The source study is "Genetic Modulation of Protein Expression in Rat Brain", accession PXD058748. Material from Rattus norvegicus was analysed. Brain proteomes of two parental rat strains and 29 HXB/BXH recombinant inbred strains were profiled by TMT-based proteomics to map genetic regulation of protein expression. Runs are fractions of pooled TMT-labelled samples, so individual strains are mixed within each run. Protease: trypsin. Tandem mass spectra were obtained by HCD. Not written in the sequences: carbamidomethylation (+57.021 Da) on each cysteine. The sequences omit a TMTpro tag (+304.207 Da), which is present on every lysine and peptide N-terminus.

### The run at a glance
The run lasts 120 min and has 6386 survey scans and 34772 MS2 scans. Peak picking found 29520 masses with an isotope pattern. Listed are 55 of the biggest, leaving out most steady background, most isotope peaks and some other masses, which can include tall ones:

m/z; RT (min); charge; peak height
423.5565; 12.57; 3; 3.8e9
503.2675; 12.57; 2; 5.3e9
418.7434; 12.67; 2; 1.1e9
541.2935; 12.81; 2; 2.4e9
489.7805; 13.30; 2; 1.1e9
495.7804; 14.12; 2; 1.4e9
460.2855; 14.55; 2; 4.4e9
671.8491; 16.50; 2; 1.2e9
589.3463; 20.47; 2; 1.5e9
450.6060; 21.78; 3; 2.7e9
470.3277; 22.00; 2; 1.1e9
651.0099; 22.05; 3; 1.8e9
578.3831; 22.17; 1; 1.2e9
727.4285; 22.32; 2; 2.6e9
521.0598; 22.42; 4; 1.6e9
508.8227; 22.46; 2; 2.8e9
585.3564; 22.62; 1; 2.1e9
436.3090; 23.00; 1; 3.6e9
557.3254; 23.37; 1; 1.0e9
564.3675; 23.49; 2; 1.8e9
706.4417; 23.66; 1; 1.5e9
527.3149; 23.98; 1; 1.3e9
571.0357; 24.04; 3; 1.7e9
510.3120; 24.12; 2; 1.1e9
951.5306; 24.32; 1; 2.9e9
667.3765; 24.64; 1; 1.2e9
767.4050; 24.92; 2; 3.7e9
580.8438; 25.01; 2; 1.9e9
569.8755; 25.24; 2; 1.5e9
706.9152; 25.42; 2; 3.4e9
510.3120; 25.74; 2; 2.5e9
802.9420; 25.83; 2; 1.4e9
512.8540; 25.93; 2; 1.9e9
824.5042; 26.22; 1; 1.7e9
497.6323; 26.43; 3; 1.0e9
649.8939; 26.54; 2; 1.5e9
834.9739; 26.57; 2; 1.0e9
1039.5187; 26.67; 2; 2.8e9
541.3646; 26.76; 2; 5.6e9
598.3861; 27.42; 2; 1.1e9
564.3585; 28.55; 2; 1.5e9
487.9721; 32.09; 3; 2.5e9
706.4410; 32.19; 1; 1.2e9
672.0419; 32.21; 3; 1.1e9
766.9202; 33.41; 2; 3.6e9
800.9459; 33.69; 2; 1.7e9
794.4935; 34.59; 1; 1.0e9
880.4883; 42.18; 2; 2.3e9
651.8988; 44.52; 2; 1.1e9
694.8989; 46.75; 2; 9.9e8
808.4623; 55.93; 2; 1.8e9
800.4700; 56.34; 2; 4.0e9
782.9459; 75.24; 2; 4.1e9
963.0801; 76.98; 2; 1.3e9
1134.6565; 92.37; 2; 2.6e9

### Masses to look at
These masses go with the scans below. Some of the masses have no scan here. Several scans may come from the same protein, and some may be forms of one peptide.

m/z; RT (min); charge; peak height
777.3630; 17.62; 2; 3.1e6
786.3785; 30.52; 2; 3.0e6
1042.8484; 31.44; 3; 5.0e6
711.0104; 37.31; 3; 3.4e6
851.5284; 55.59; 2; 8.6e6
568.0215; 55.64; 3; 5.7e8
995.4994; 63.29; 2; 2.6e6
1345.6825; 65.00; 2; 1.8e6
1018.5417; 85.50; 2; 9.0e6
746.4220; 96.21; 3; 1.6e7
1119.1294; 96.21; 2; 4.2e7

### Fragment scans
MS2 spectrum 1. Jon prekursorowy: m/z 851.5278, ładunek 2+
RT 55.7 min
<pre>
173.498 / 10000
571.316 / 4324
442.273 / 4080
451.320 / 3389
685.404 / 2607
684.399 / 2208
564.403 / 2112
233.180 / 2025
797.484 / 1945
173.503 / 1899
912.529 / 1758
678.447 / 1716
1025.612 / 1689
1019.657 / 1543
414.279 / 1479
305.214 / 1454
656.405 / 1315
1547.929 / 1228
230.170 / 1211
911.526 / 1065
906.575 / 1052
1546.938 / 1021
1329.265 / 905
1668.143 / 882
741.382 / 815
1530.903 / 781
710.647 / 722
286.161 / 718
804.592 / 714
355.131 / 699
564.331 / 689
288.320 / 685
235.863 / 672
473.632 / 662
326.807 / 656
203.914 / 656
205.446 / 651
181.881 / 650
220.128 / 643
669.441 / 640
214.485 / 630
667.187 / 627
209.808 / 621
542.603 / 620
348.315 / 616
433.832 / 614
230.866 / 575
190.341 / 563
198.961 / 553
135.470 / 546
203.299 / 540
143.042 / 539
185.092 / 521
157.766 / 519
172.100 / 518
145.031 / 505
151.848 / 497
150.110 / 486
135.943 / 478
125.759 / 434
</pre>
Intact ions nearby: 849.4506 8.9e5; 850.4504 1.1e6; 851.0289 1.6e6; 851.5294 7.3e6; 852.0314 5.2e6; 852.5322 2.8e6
Suggested sequence: HEIININLK - 99%
Identified fragments:
571.316	b2
442.273	b1
451.320	y1
684.399	b3
564.403	y2
797.484	b4
678.447	y3
414.279	a1
305.214	intact tag
656.405	a3
911.526	b5

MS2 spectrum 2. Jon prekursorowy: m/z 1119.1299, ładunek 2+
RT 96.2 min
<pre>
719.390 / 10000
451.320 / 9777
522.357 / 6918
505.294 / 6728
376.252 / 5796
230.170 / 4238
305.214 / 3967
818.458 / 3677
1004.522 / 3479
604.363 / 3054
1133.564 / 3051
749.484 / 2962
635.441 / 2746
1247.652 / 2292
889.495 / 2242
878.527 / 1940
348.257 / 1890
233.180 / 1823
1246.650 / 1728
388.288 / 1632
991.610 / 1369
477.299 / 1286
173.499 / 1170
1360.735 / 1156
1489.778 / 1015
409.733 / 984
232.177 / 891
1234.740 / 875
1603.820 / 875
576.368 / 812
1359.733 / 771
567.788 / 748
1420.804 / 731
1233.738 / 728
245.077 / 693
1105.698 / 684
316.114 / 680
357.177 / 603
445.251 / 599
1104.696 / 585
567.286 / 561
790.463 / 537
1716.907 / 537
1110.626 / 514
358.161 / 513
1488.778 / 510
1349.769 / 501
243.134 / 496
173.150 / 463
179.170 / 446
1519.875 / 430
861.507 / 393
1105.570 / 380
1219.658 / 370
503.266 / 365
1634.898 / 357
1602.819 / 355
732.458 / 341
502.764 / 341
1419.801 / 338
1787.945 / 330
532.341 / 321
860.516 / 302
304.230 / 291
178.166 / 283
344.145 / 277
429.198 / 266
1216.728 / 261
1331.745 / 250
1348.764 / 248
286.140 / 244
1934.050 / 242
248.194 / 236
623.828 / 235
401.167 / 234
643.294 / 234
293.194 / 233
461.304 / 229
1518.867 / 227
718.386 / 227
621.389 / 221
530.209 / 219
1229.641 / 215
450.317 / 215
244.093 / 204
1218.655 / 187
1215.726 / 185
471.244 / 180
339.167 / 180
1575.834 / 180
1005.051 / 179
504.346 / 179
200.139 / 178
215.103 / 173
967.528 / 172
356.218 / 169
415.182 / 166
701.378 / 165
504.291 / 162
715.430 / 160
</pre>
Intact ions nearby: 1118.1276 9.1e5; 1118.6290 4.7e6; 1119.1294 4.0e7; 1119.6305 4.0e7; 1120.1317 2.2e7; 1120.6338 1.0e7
Suggested sequence: AEVDVADELLENLAK - 99%
Identified fragments:
719.390	b4
451.320	y1
522.357	y2
505.294	b2
376.252	b1
305.214	intact tag
818.458	b5
1004.522	b7
604.363	b3
1133.564	b8
749.484	y4
635.441	y3
1247.652	b9 isotope
889.495	b6
878.527	y5
348.257	a1
1246.650	b9
991.610	y6
477.299	a2
1360.735	b10 isotope
1234.740	y8 isotope
576.368	a3
1359.733	b10
1233.738	y8
245.077	int DE
1105.698	y7 isotope
316.114	int ADE
357.177	int LEN
1104.696	y7
790.463	a5
1110.626	parent-NH3++
358.161	int DEL
1488.778	b11
243.134	int EL
861.507	y5-NH3
1105.570	a8
1602.819	b12
732.458	y4-NH3
1419.801	y10
860.516	y5-H2O
344.145	int EVD
429.198	int ADEL
1216.728	y8-H2O isotope
1331.745	y9-NH3
1348.764	y9
286.140	int DVA
401.167	int DVAD
1518.867	y11
244.093	int EN
1218.655	a9
1215.726	y8-H2O
471.244	int DELL
339.167	int LEN-H2O
504.346	y2-H2O
215.103	int VD
356.218	int ELL
415.182	int VADE
701.378	b4-H2O

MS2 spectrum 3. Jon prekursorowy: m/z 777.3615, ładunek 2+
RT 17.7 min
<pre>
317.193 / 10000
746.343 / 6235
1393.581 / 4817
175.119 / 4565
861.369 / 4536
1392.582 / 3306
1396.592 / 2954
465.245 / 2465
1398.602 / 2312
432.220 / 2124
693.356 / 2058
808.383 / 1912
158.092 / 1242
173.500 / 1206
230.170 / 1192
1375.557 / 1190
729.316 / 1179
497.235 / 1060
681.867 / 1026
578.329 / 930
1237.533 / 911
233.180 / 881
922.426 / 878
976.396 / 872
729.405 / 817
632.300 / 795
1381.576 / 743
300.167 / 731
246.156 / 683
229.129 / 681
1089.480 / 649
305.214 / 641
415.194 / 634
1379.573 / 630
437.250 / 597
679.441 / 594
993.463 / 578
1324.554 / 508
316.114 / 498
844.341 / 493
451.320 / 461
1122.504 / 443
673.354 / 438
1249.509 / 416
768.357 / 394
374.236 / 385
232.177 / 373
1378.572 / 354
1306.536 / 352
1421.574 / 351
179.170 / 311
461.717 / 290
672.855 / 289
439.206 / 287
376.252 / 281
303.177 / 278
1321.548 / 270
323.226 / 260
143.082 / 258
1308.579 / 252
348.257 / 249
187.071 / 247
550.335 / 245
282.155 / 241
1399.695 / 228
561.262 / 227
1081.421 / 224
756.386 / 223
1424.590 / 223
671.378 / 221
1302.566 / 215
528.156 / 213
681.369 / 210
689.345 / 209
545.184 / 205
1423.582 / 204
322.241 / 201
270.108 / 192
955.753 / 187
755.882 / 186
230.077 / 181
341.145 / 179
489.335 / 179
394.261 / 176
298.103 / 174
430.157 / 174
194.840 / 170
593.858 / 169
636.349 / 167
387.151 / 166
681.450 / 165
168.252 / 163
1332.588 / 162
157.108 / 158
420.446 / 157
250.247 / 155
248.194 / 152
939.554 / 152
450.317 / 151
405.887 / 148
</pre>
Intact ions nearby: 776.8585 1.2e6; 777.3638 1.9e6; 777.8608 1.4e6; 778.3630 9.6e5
Suggested sequence: CLDDNAEDAAR - 99%
Identified fragments:
317.193	y3
746.343	y7
175.119	y1
861.369	y8
465.245	b1
432.220	y4
693.356	b3
808.383	b4
158.092	y1-NH3
729.316	y7-NH3
578.329	b2
1237.533	b8
922.426	b5
976.396	y9
632.300	y6
300.167	y3-NH3
246.156	y2
229.129	y2-NH3
1089.480	y10
305.214	intact tag
415.194	y4-NH3
437.250	a1
993.463	b6
316.114	int AED
844.341	y8-NH3
1122.504	b7
768.357	parent-H2O++
143.082	int AA
1308.579	b9
187.071	int DA
550.335	a2
561.262	y5
230.077	int DN
298.103	int AED-H2O
430.157	int DNAE
387.151	int AEDA
157.108	y1-H2O

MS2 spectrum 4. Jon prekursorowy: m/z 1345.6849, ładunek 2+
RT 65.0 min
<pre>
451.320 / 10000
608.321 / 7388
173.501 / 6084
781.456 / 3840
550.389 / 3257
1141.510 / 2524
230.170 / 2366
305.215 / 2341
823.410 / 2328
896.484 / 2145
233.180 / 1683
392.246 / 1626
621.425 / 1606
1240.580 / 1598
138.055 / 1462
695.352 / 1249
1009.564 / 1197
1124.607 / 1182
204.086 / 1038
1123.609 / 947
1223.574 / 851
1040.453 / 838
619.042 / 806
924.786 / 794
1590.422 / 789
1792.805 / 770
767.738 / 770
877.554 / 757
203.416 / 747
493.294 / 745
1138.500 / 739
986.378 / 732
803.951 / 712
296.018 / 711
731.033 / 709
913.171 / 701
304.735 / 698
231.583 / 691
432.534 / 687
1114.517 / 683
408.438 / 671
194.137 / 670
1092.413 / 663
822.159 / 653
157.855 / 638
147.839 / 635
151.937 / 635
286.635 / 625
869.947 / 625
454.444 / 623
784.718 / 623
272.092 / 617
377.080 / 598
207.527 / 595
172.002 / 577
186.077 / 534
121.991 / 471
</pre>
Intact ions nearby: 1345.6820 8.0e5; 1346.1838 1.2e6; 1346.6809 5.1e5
Suggested sequence: STDSQCGTVIDVNIDCAVK - 99%
Identified fragments:
451.320	y1
608.321	b3
781.456	y4
550.389	y2
1141.510	b8
305.215	intact tag
823.410	b5
896.484	y5
392.246	b1
621.425	y3
1240.580	b9
695.352	b4
1009.564	y6
1124.607	y7 isotope
1123.609	y7
493.294	b2

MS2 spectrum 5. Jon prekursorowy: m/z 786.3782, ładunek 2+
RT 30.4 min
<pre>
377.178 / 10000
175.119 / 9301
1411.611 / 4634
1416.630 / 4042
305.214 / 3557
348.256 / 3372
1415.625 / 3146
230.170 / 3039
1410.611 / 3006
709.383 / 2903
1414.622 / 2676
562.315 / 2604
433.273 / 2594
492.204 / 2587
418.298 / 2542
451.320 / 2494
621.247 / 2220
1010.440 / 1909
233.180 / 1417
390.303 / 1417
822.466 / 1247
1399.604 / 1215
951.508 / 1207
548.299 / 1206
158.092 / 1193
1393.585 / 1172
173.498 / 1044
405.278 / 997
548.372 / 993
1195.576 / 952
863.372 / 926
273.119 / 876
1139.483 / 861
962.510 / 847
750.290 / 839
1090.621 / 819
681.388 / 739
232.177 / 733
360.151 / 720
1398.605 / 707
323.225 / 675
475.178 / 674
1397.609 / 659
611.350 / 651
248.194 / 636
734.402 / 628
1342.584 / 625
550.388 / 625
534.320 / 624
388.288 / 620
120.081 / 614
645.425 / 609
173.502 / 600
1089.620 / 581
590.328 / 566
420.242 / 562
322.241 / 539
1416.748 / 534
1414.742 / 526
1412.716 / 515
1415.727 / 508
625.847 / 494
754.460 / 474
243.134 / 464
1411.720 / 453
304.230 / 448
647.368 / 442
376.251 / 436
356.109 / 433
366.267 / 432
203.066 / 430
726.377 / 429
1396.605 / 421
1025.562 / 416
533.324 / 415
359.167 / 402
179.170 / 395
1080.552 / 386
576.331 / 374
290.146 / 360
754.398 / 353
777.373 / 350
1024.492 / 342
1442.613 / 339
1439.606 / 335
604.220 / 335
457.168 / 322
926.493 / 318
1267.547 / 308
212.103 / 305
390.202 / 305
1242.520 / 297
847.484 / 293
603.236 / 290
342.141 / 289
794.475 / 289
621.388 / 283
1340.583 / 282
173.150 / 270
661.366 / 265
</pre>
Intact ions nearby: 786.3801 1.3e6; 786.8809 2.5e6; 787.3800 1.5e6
Suggested sequence: QEFLEEDSDR - 99%
Identified fragments:
377.178	y3
175.119	y1
305.214	intact tag
709.383	b3
562.315	b2
433.273	b1
492.204	y4
621.247	y5
1010.440	y8
822.466	b4
951.508	b5
158.092	y1-NH3
405.278	a1
1195.576	b7
863.372	y7
273.119	y2-NH3
1139.483	y9
750.290	y6
681.388	a3
360.151	y3-NH3
475.178	y4-NH3
534.320	a2
120.081	F immonium
243.134	int LE
203.066	int DS
359.167	y3-H2O
1080.552	b6
290.146	y2
777.373	parent-H2O++
604.220	y5-NH3
390.202	int EFL
603.236	y5-H2O
794.475	a4

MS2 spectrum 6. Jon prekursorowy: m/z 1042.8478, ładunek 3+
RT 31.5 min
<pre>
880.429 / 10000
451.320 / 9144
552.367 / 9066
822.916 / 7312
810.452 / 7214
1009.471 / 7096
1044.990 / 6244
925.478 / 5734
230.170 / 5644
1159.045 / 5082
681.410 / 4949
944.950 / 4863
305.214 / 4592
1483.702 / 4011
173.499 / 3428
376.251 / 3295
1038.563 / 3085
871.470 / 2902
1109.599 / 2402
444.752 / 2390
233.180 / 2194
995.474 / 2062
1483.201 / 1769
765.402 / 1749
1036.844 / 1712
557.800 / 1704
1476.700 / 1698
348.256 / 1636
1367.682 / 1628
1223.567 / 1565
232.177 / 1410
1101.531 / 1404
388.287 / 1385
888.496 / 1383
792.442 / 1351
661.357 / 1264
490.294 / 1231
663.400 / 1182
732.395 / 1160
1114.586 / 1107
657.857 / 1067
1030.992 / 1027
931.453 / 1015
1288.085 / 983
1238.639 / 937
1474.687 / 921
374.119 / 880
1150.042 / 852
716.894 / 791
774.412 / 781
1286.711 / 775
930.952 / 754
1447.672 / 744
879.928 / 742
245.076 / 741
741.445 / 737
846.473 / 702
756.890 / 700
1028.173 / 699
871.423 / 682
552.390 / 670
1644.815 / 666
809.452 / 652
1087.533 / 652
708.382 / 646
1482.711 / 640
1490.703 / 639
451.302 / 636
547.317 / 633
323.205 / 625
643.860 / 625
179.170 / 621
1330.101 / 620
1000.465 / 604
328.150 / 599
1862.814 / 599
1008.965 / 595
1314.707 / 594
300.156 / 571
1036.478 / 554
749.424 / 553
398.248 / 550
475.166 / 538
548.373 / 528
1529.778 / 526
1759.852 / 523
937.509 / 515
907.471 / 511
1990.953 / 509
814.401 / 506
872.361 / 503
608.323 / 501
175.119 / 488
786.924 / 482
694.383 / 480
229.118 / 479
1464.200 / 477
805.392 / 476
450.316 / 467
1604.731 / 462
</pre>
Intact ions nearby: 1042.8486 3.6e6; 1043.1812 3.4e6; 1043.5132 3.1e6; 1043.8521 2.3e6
Suggested sequence: ANGNARPETVTNDDEEALDEETK - 99%
Identified fragments:
880.429	b14++
451.320	y1
552.367	y2
822.916	b13++
810.452	y4
1009.471	b16++
1044.990	b17++
925.478	y5
1159.045	b19++
681.410	y3
944.950	b15++
305.214	intact tag
376.251	b1
1038.563	y6
871.470	b6-NH3
1109.599	y7
444.752	b6++
765.402	b12++
1036.844	parent-H2O+++
557.800	b8++
348.256	a1
1367.682	y9
1223.567	b20++
1101.531	b18++
888.496	b6
792.442	y4-H2O
661.357	b4
490.294	b2
663.400	y3-H2O
732.395	b5
1114.586	b8
657.857	b10++
1288.085	b21++
1238.639	y8
374.119	int DEE
1150.042	b19-H2O++
1286.711	a10
245.076	int DE
756.890	b12-NH3++
871.423	b14-H2O++
1644.815	b13
708.382	b11++
1482.711	y10
547.317	b3
1330.101	b22-NH3++
1000.465	b16-H2O++
328.150	int PET
1314.707	b10
300.156	int ALD
1036.478	b17-NH3++
475.166	int DEET
1759.852	b14
907.471	y5-H2O
814.401	b13-NH3++
608.323	b9++
229.118	int LD

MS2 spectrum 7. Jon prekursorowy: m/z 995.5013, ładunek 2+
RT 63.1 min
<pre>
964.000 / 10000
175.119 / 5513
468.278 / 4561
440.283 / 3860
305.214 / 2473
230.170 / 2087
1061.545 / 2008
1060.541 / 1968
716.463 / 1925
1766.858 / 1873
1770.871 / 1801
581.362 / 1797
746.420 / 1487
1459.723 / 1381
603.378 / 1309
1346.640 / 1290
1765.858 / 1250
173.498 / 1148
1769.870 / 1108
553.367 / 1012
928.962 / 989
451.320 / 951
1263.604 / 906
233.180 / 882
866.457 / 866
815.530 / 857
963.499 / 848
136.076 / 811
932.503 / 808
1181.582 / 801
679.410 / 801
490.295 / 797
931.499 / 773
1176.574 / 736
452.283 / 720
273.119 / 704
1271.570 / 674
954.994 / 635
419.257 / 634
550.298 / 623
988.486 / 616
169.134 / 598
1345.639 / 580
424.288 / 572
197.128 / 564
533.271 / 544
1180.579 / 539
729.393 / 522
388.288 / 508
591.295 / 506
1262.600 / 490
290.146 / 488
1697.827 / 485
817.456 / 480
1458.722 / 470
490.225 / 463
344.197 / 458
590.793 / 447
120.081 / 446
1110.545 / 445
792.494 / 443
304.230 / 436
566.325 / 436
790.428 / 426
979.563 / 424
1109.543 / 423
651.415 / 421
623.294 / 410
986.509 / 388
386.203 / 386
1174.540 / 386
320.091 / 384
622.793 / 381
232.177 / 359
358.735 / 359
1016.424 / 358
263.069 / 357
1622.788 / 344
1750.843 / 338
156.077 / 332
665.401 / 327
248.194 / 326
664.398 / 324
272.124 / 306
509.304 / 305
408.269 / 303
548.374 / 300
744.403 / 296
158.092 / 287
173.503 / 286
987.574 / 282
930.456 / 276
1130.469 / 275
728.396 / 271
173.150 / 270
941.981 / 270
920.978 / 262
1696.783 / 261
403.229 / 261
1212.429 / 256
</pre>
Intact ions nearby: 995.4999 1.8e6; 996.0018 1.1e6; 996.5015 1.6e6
Suggested sequence: YLM[+15.9949]SDENAPVFLDR - 99%
Identified fragments:
175.119	y1
468.278	b1
440.283	a1
305.214	intact tag
1061.545	y9 isotope
1060.541	y9
581.362	b2
746.420	y6
553.367	a2
866.457	b5-CH4SO
963.499	parent-CH4SO++
136.076	Y immonium
932.503	y8 isotope
931.499	y8
273.119	y2-NH3
550.298	y4
1345.639	y12-CH4SO
533.271	y4-NH3
1180.579	b8-CH4SO
729.393	y6-NH3
1262.600	y11
290.146	y2
817.456	y7
1458.722	y13-CH4SO
344.197	int PVF
120.081	F immonium
1110.545	b7-CH4SO isotope
1109.543	b7-CH4SO
623.294	y11-NH3++
386.203	y3-NH3
622.793	y11-H2O++
664.398	b3-CH4SO
158.092	y1-NH3
930.456	b5
728.396	b3
403.229	y3

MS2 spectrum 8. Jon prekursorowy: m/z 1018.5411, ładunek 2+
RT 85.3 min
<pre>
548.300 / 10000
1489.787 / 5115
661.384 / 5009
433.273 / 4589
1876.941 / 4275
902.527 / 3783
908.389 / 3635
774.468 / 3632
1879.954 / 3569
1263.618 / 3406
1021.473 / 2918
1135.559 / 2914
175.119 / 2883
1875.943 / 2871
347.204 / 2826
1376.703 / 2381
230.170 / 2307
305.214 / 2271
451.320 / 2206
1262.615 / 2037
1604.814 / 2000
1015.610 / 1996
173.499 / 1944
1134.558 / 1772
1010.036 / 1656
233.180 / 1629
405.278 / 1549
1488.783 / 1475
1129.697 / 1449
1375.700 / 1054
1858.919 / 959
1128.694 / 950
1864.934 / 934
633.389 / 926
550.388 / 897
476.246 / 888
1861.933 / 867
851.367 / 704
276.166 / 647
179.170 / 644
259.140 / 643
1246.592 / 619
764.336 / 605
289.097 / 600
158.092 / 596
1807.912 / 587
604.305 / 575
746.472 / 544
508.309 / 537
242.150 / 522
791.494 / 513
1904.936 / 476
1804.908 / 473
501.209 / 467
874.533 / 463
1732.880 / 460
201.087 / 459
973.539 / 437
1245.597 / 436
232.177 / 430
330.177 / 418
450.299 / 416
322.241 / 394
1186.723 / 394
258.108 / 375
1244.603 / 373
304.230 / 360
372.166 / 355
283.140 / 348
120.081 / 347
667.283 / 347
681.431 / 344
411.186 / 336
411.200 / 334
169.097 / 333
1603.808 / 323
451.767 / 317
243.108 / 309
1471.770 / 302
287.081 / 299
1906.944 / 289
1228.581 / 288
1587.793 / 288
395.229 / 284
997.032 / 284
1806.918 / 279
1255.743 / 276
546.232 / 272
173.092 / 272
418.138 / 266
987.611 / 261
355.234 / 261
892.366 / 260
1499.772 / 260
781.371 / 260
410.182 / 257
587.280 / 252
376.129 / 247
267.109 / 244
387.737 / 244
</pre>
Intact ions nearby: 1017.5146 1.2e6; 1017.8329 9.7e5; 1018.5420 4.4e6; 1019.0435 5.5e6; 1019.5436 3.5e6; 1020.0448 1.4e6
Suggested sequence: QDLLQLLGSCQEATR - 99%
Identified fragments:
548.300	b2
661.384	b3
433.273	b1
902.527	b5
908.389	y8
774.468	b4
1021.473	y9
175.119	y1
347.204	y3
305.214	intact tag
1262.615	y11
1015.610	b6
1134.558	y10
1010.036	parent-NH3++
405.278	a1
1488.783	y13
1375.700	y12
1128.694	b7
633.389	a3
476.246	y4
851.367	y7
276.166	y2
259.140	y2-NH3
1246.592	y11-NH3 isotope
764.336	y6
289.097	int CQ
158.092	y1-NH3
604.305	y5
746.472	a4
242.150	int LQ
874.533	a5
201.087	int EA
1245.597	y11-NH3
330.177	y3-NH3
258.108	int QE
1244.603	y11-H2O
1603.808	y14
1471.770	y13-NH3
173.092	int AT
418.138	int CQE
987.611	a6
355.234	int LLQ
587.280	y5-NH3
376.129	int SCQ

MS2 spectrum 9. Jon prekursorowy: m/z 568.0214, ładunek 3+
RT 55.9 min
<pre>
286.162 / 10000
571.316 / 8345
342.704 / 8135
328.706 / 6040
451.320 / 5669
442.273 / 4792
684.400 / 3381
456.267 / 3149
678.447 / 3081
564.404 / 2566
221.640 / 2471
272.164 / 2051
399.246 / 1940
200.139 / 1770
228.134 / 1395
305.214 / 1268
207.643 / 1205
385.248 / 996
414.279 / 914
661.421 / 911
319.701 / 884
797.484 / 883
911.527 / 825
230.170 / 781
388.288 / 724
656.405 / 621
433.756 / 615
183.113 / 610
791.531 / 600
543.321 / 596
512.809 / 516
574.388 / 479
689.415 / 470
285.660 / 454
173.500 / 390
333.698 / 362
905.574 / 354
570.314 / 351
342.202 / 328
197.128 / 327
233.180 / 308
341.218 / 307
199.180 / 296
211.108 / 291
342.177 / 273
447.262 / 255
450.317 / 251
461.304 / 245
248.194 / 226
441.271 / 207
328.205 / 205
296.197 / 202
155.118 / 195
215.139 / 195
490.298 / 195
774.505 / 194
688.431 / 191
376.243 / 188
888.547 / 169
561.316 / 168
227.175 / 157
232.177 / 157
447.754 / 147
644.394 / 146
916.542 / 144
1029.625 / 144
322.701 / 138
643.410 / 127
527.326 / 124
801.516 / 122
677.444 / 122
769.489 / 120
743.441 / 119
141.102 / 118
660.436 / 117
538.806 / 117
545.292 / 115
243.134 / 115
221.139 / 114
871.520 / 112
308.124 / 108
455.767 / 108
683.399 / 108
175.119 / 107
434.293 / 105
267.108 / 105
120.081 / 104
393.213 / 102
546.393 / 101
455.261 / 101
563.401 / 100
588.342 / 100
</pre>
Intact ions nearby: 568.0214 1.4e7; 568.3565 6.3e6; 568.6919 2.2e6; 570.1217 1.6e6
The same neutral mass as scan 1, in a different charge state and at about the same time. Shared peaks include that scan's b1, b2, b3, b4, b5, y1, y2 and y3.
Suggested sequence: HEIININLK - 99%
Identified fragments:
286.162	b2++
571.316	b2
342.704	b3++
451.320	y1
442.273	b1
684.400	b3
456.267	b5++
678.447	y3
564.404	y2
221.640	b1++
399.246	b4++
200.139	int IN-CO
228.134	int IN
305.214	intact tag
414.279	a1
661.421	y3-NH3
797.484	b4
911.527	b5
656.405	a3
791.531	y4
543.321	a2
512.809	b6++
333.698	b3-H2O++
905.574	y5
341.218	int IIN
199.180	int II-CO
342.177	int NIN
447.262	b5-H2O++
215.139	int EI-CO
774.505	y4-NH3
888.547	y5-NH3
561.316	b7-NH3++
227.175	int II
447.754	b5-NH3++
769.489	a4
660.436	y3-H2O
243.134	int EI
434.293	y1-NH3
546.393	y2-H2O
455.261	int ININ

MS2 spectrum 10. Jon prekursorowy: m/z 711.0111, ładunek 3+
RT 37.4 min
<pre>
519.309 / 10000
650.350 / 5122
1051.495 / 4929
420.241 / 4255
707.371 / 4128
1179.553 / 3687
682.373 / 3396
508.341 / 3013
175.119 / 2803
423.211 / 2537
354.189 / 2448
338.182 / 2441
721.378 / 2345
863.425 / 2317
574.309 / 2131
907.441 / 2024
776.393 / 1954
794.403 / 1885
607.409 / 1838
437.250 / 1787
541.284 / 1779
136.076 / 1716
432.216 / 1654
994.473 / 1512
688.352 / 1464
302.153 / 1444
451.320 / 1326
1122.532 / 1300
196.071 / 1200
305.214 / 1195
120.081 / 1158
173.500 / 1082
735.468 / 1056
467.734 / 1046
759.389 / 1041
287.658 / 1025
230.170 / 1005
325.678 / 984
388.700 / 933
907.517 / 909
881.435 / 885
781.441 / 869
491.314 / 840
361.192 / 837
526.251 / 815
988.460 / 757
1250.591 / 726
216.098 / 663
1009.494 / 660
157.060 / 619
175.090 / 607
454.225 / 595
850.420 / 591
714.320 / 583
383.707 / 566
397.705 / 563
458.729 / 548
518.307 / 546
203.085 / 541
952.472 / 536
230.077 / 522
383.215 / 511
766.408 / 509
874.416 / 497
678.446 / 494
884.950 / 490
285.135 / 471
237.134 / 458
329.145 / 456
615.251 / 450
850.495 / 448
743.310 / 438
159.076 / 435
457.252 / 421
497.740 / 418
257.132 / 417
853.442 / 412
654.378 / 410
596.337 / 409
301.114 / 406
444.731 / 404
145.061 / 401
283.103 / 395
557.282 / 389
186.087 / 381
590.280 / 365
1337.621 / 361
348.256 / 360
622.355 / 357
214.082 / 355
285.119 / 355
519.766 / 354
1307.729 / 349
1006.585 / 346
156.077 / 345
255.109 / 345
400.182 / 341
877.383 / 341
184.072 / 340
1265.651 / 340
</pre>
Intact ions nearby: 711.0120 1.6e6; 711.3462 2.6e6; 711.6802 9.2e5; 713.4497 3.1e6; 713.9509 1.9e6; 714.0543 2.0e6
Suggested sequence: DVMGSSAGAGSGEFHVYR - 99%
Identified fragments:
519.309	b2
650.350	b3
1051.495	y9
420.241	b1
707.371	b4
1179.553	y11
175.119	y1
338.182	y2
721.378	y5
863.425	b6-H2O
574.309	y4
907.441	y7
776.393	b5-H2O
794.403	b5
437.250	y3
136.076	Y immonium
994.473	y8
1122.532	y10
305.214	intact tag
120.081	F immonium
287.658	y4++
881.435	b6
491.314	a2
361.192	y5++
526.251	y9++
1250.591	y12
216.098	int SAG
1009.494	b8
454.225	y7++
850.420	y6
952.472	b7
766.408	a5
285.135	int FH
237.134	int HV
159.076	int SA
497.740	y8++
853.442	a6
145.061	int GS
557.282	y4-NH3
186.087	int GAG
590.280	y11++
1337.621	y13
622.355	a3

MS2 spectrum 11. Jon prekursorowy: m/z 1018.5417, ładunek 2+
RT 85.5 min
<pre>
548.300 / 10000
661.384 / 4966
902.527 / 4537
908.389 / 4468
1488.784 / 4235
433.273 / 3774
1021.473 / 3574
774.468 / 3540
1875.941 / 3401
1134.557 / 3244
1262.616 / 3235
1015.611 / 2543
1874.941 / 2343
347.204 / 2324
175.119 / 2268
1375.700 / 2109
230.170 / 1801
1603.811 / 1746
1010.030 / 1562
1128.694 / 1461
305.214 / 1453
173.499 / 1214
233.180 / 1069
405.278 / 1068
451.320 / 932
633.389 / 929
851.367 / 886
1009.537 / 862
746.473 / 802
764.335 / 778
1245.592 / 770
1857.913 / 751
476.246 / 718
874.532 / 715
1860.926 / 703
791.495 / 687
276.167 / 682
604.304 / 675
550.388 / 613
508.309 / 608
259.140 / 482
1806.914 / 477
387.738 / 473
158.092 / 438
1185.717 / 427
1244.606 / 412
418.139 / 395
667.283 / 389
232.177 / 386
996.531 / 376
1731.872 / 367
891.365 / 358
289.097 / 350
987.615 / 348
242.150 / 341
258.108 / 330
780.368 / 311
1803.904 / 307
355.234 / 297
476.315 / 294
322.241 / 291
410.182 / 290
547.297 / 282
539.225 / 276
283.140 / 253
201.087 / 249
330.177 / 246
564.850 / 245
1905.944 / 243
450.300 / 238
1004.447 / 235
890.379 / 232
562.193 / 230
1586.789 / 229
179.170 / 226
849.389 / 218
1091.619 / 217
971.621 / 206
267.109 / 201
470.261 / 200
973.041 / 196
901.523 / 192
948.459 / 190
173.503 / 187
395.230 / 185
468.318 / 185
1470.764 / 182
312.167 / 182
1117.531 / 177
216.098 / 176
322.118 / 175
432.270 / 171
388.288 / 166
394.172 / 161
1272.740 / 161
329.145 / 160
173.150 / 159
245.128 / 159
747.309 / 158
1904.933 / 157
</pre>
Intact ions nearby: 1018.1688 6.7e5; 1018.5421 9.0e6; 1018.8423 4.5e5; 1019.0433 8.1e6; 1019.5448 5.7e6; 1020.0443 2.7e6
The same precursor as scan 8 and at about the same time. Shared peaks include that scan's y7, y8, y9, y10, y11, y12, y13 and y14.
Suggested sequence: QDLLQLLGSCQEATR - 99%
Identified fragments:
548.300	b2
661.384	b3
902.527	b5
908.389	y8
1488.784	y13
433.273	b1
1021.473	y9
774.468	b4
1134.557	y10
1262.616	y11
1015.611	b6
347.204	y3
175.119	y1
1375.700	y12
1603.811	y14
1010.030	parent-NH3++
1128.694	b7
305.214	intact tag
405.278	a1
633.389	a3
851.367	y7
1009.537	parent-H2O++
746.473	a4
764.335	y6
1245.592	y11-NH3
476.246	y4
874.532	a5
276.167	y2
604.304	y5
259.140	y2-NH3
158.092	y1-NH3
1185.717	b8
1244.606	y11-H2O
418.139	int CQE
891.365	y8-NH3
289.097	int CQ
987.615	a6
242.150	int LQ
258.108	int QE
355.234	int LLQ
201.087	int EA
330.177	y3-NH3
1004.447	y9-NH3
890.379	y8-H2O
1586.789	y14-NH3
470.261	int DLLQ
468.318	int LLQL
1470.764	y13-H2O
1117.531	y10-NH3
1272.740	b9
329.145	int QEA
747.309	y6-NH3

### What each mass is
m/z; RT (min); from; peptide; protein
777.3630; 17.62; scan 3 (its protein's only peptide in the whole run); CLDDNAEDAAR; Coa6 (rests on one peptide)
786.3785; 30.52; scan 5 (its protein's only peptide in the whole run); QEFLEEDSDR; Arhgef18 (rests on one peptide)
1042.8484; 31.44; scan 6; ANGNARPETVTNDDEEALDEETK; Rbm25
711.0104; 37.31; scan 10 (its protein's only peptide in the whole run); DVMGSSAGAGSGEFHVYR; Prkrip1 (rests on one peptide)
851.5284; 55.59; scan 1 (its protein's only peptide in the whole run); HEIININLK; Gsto1 (or a close relative) (rests on one peptide)
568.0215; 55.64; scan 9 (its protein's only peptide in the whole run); HEIININLK; Gsto1 (or a close relative) (rests on one peptide)
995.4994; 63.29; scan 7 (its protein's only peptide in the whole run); YLM[+15.9949]SDENAPVFLDR; Plcb4 (rests on one peptide)
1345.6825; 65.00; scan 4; STDSQCGTVIDVNIDCAVK; Ube2o
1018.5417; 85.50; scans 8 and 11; QDLLQLLGSCQEATR; Cmpk2
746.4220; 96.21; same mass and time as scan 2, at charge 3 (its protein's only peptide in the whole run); AEVDVADELLENLAK; Get4 (rests on one peptide)
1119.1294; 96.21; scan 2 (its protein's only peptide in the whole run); AEVDVADELLENLAK; Get4 (rests on one peptide)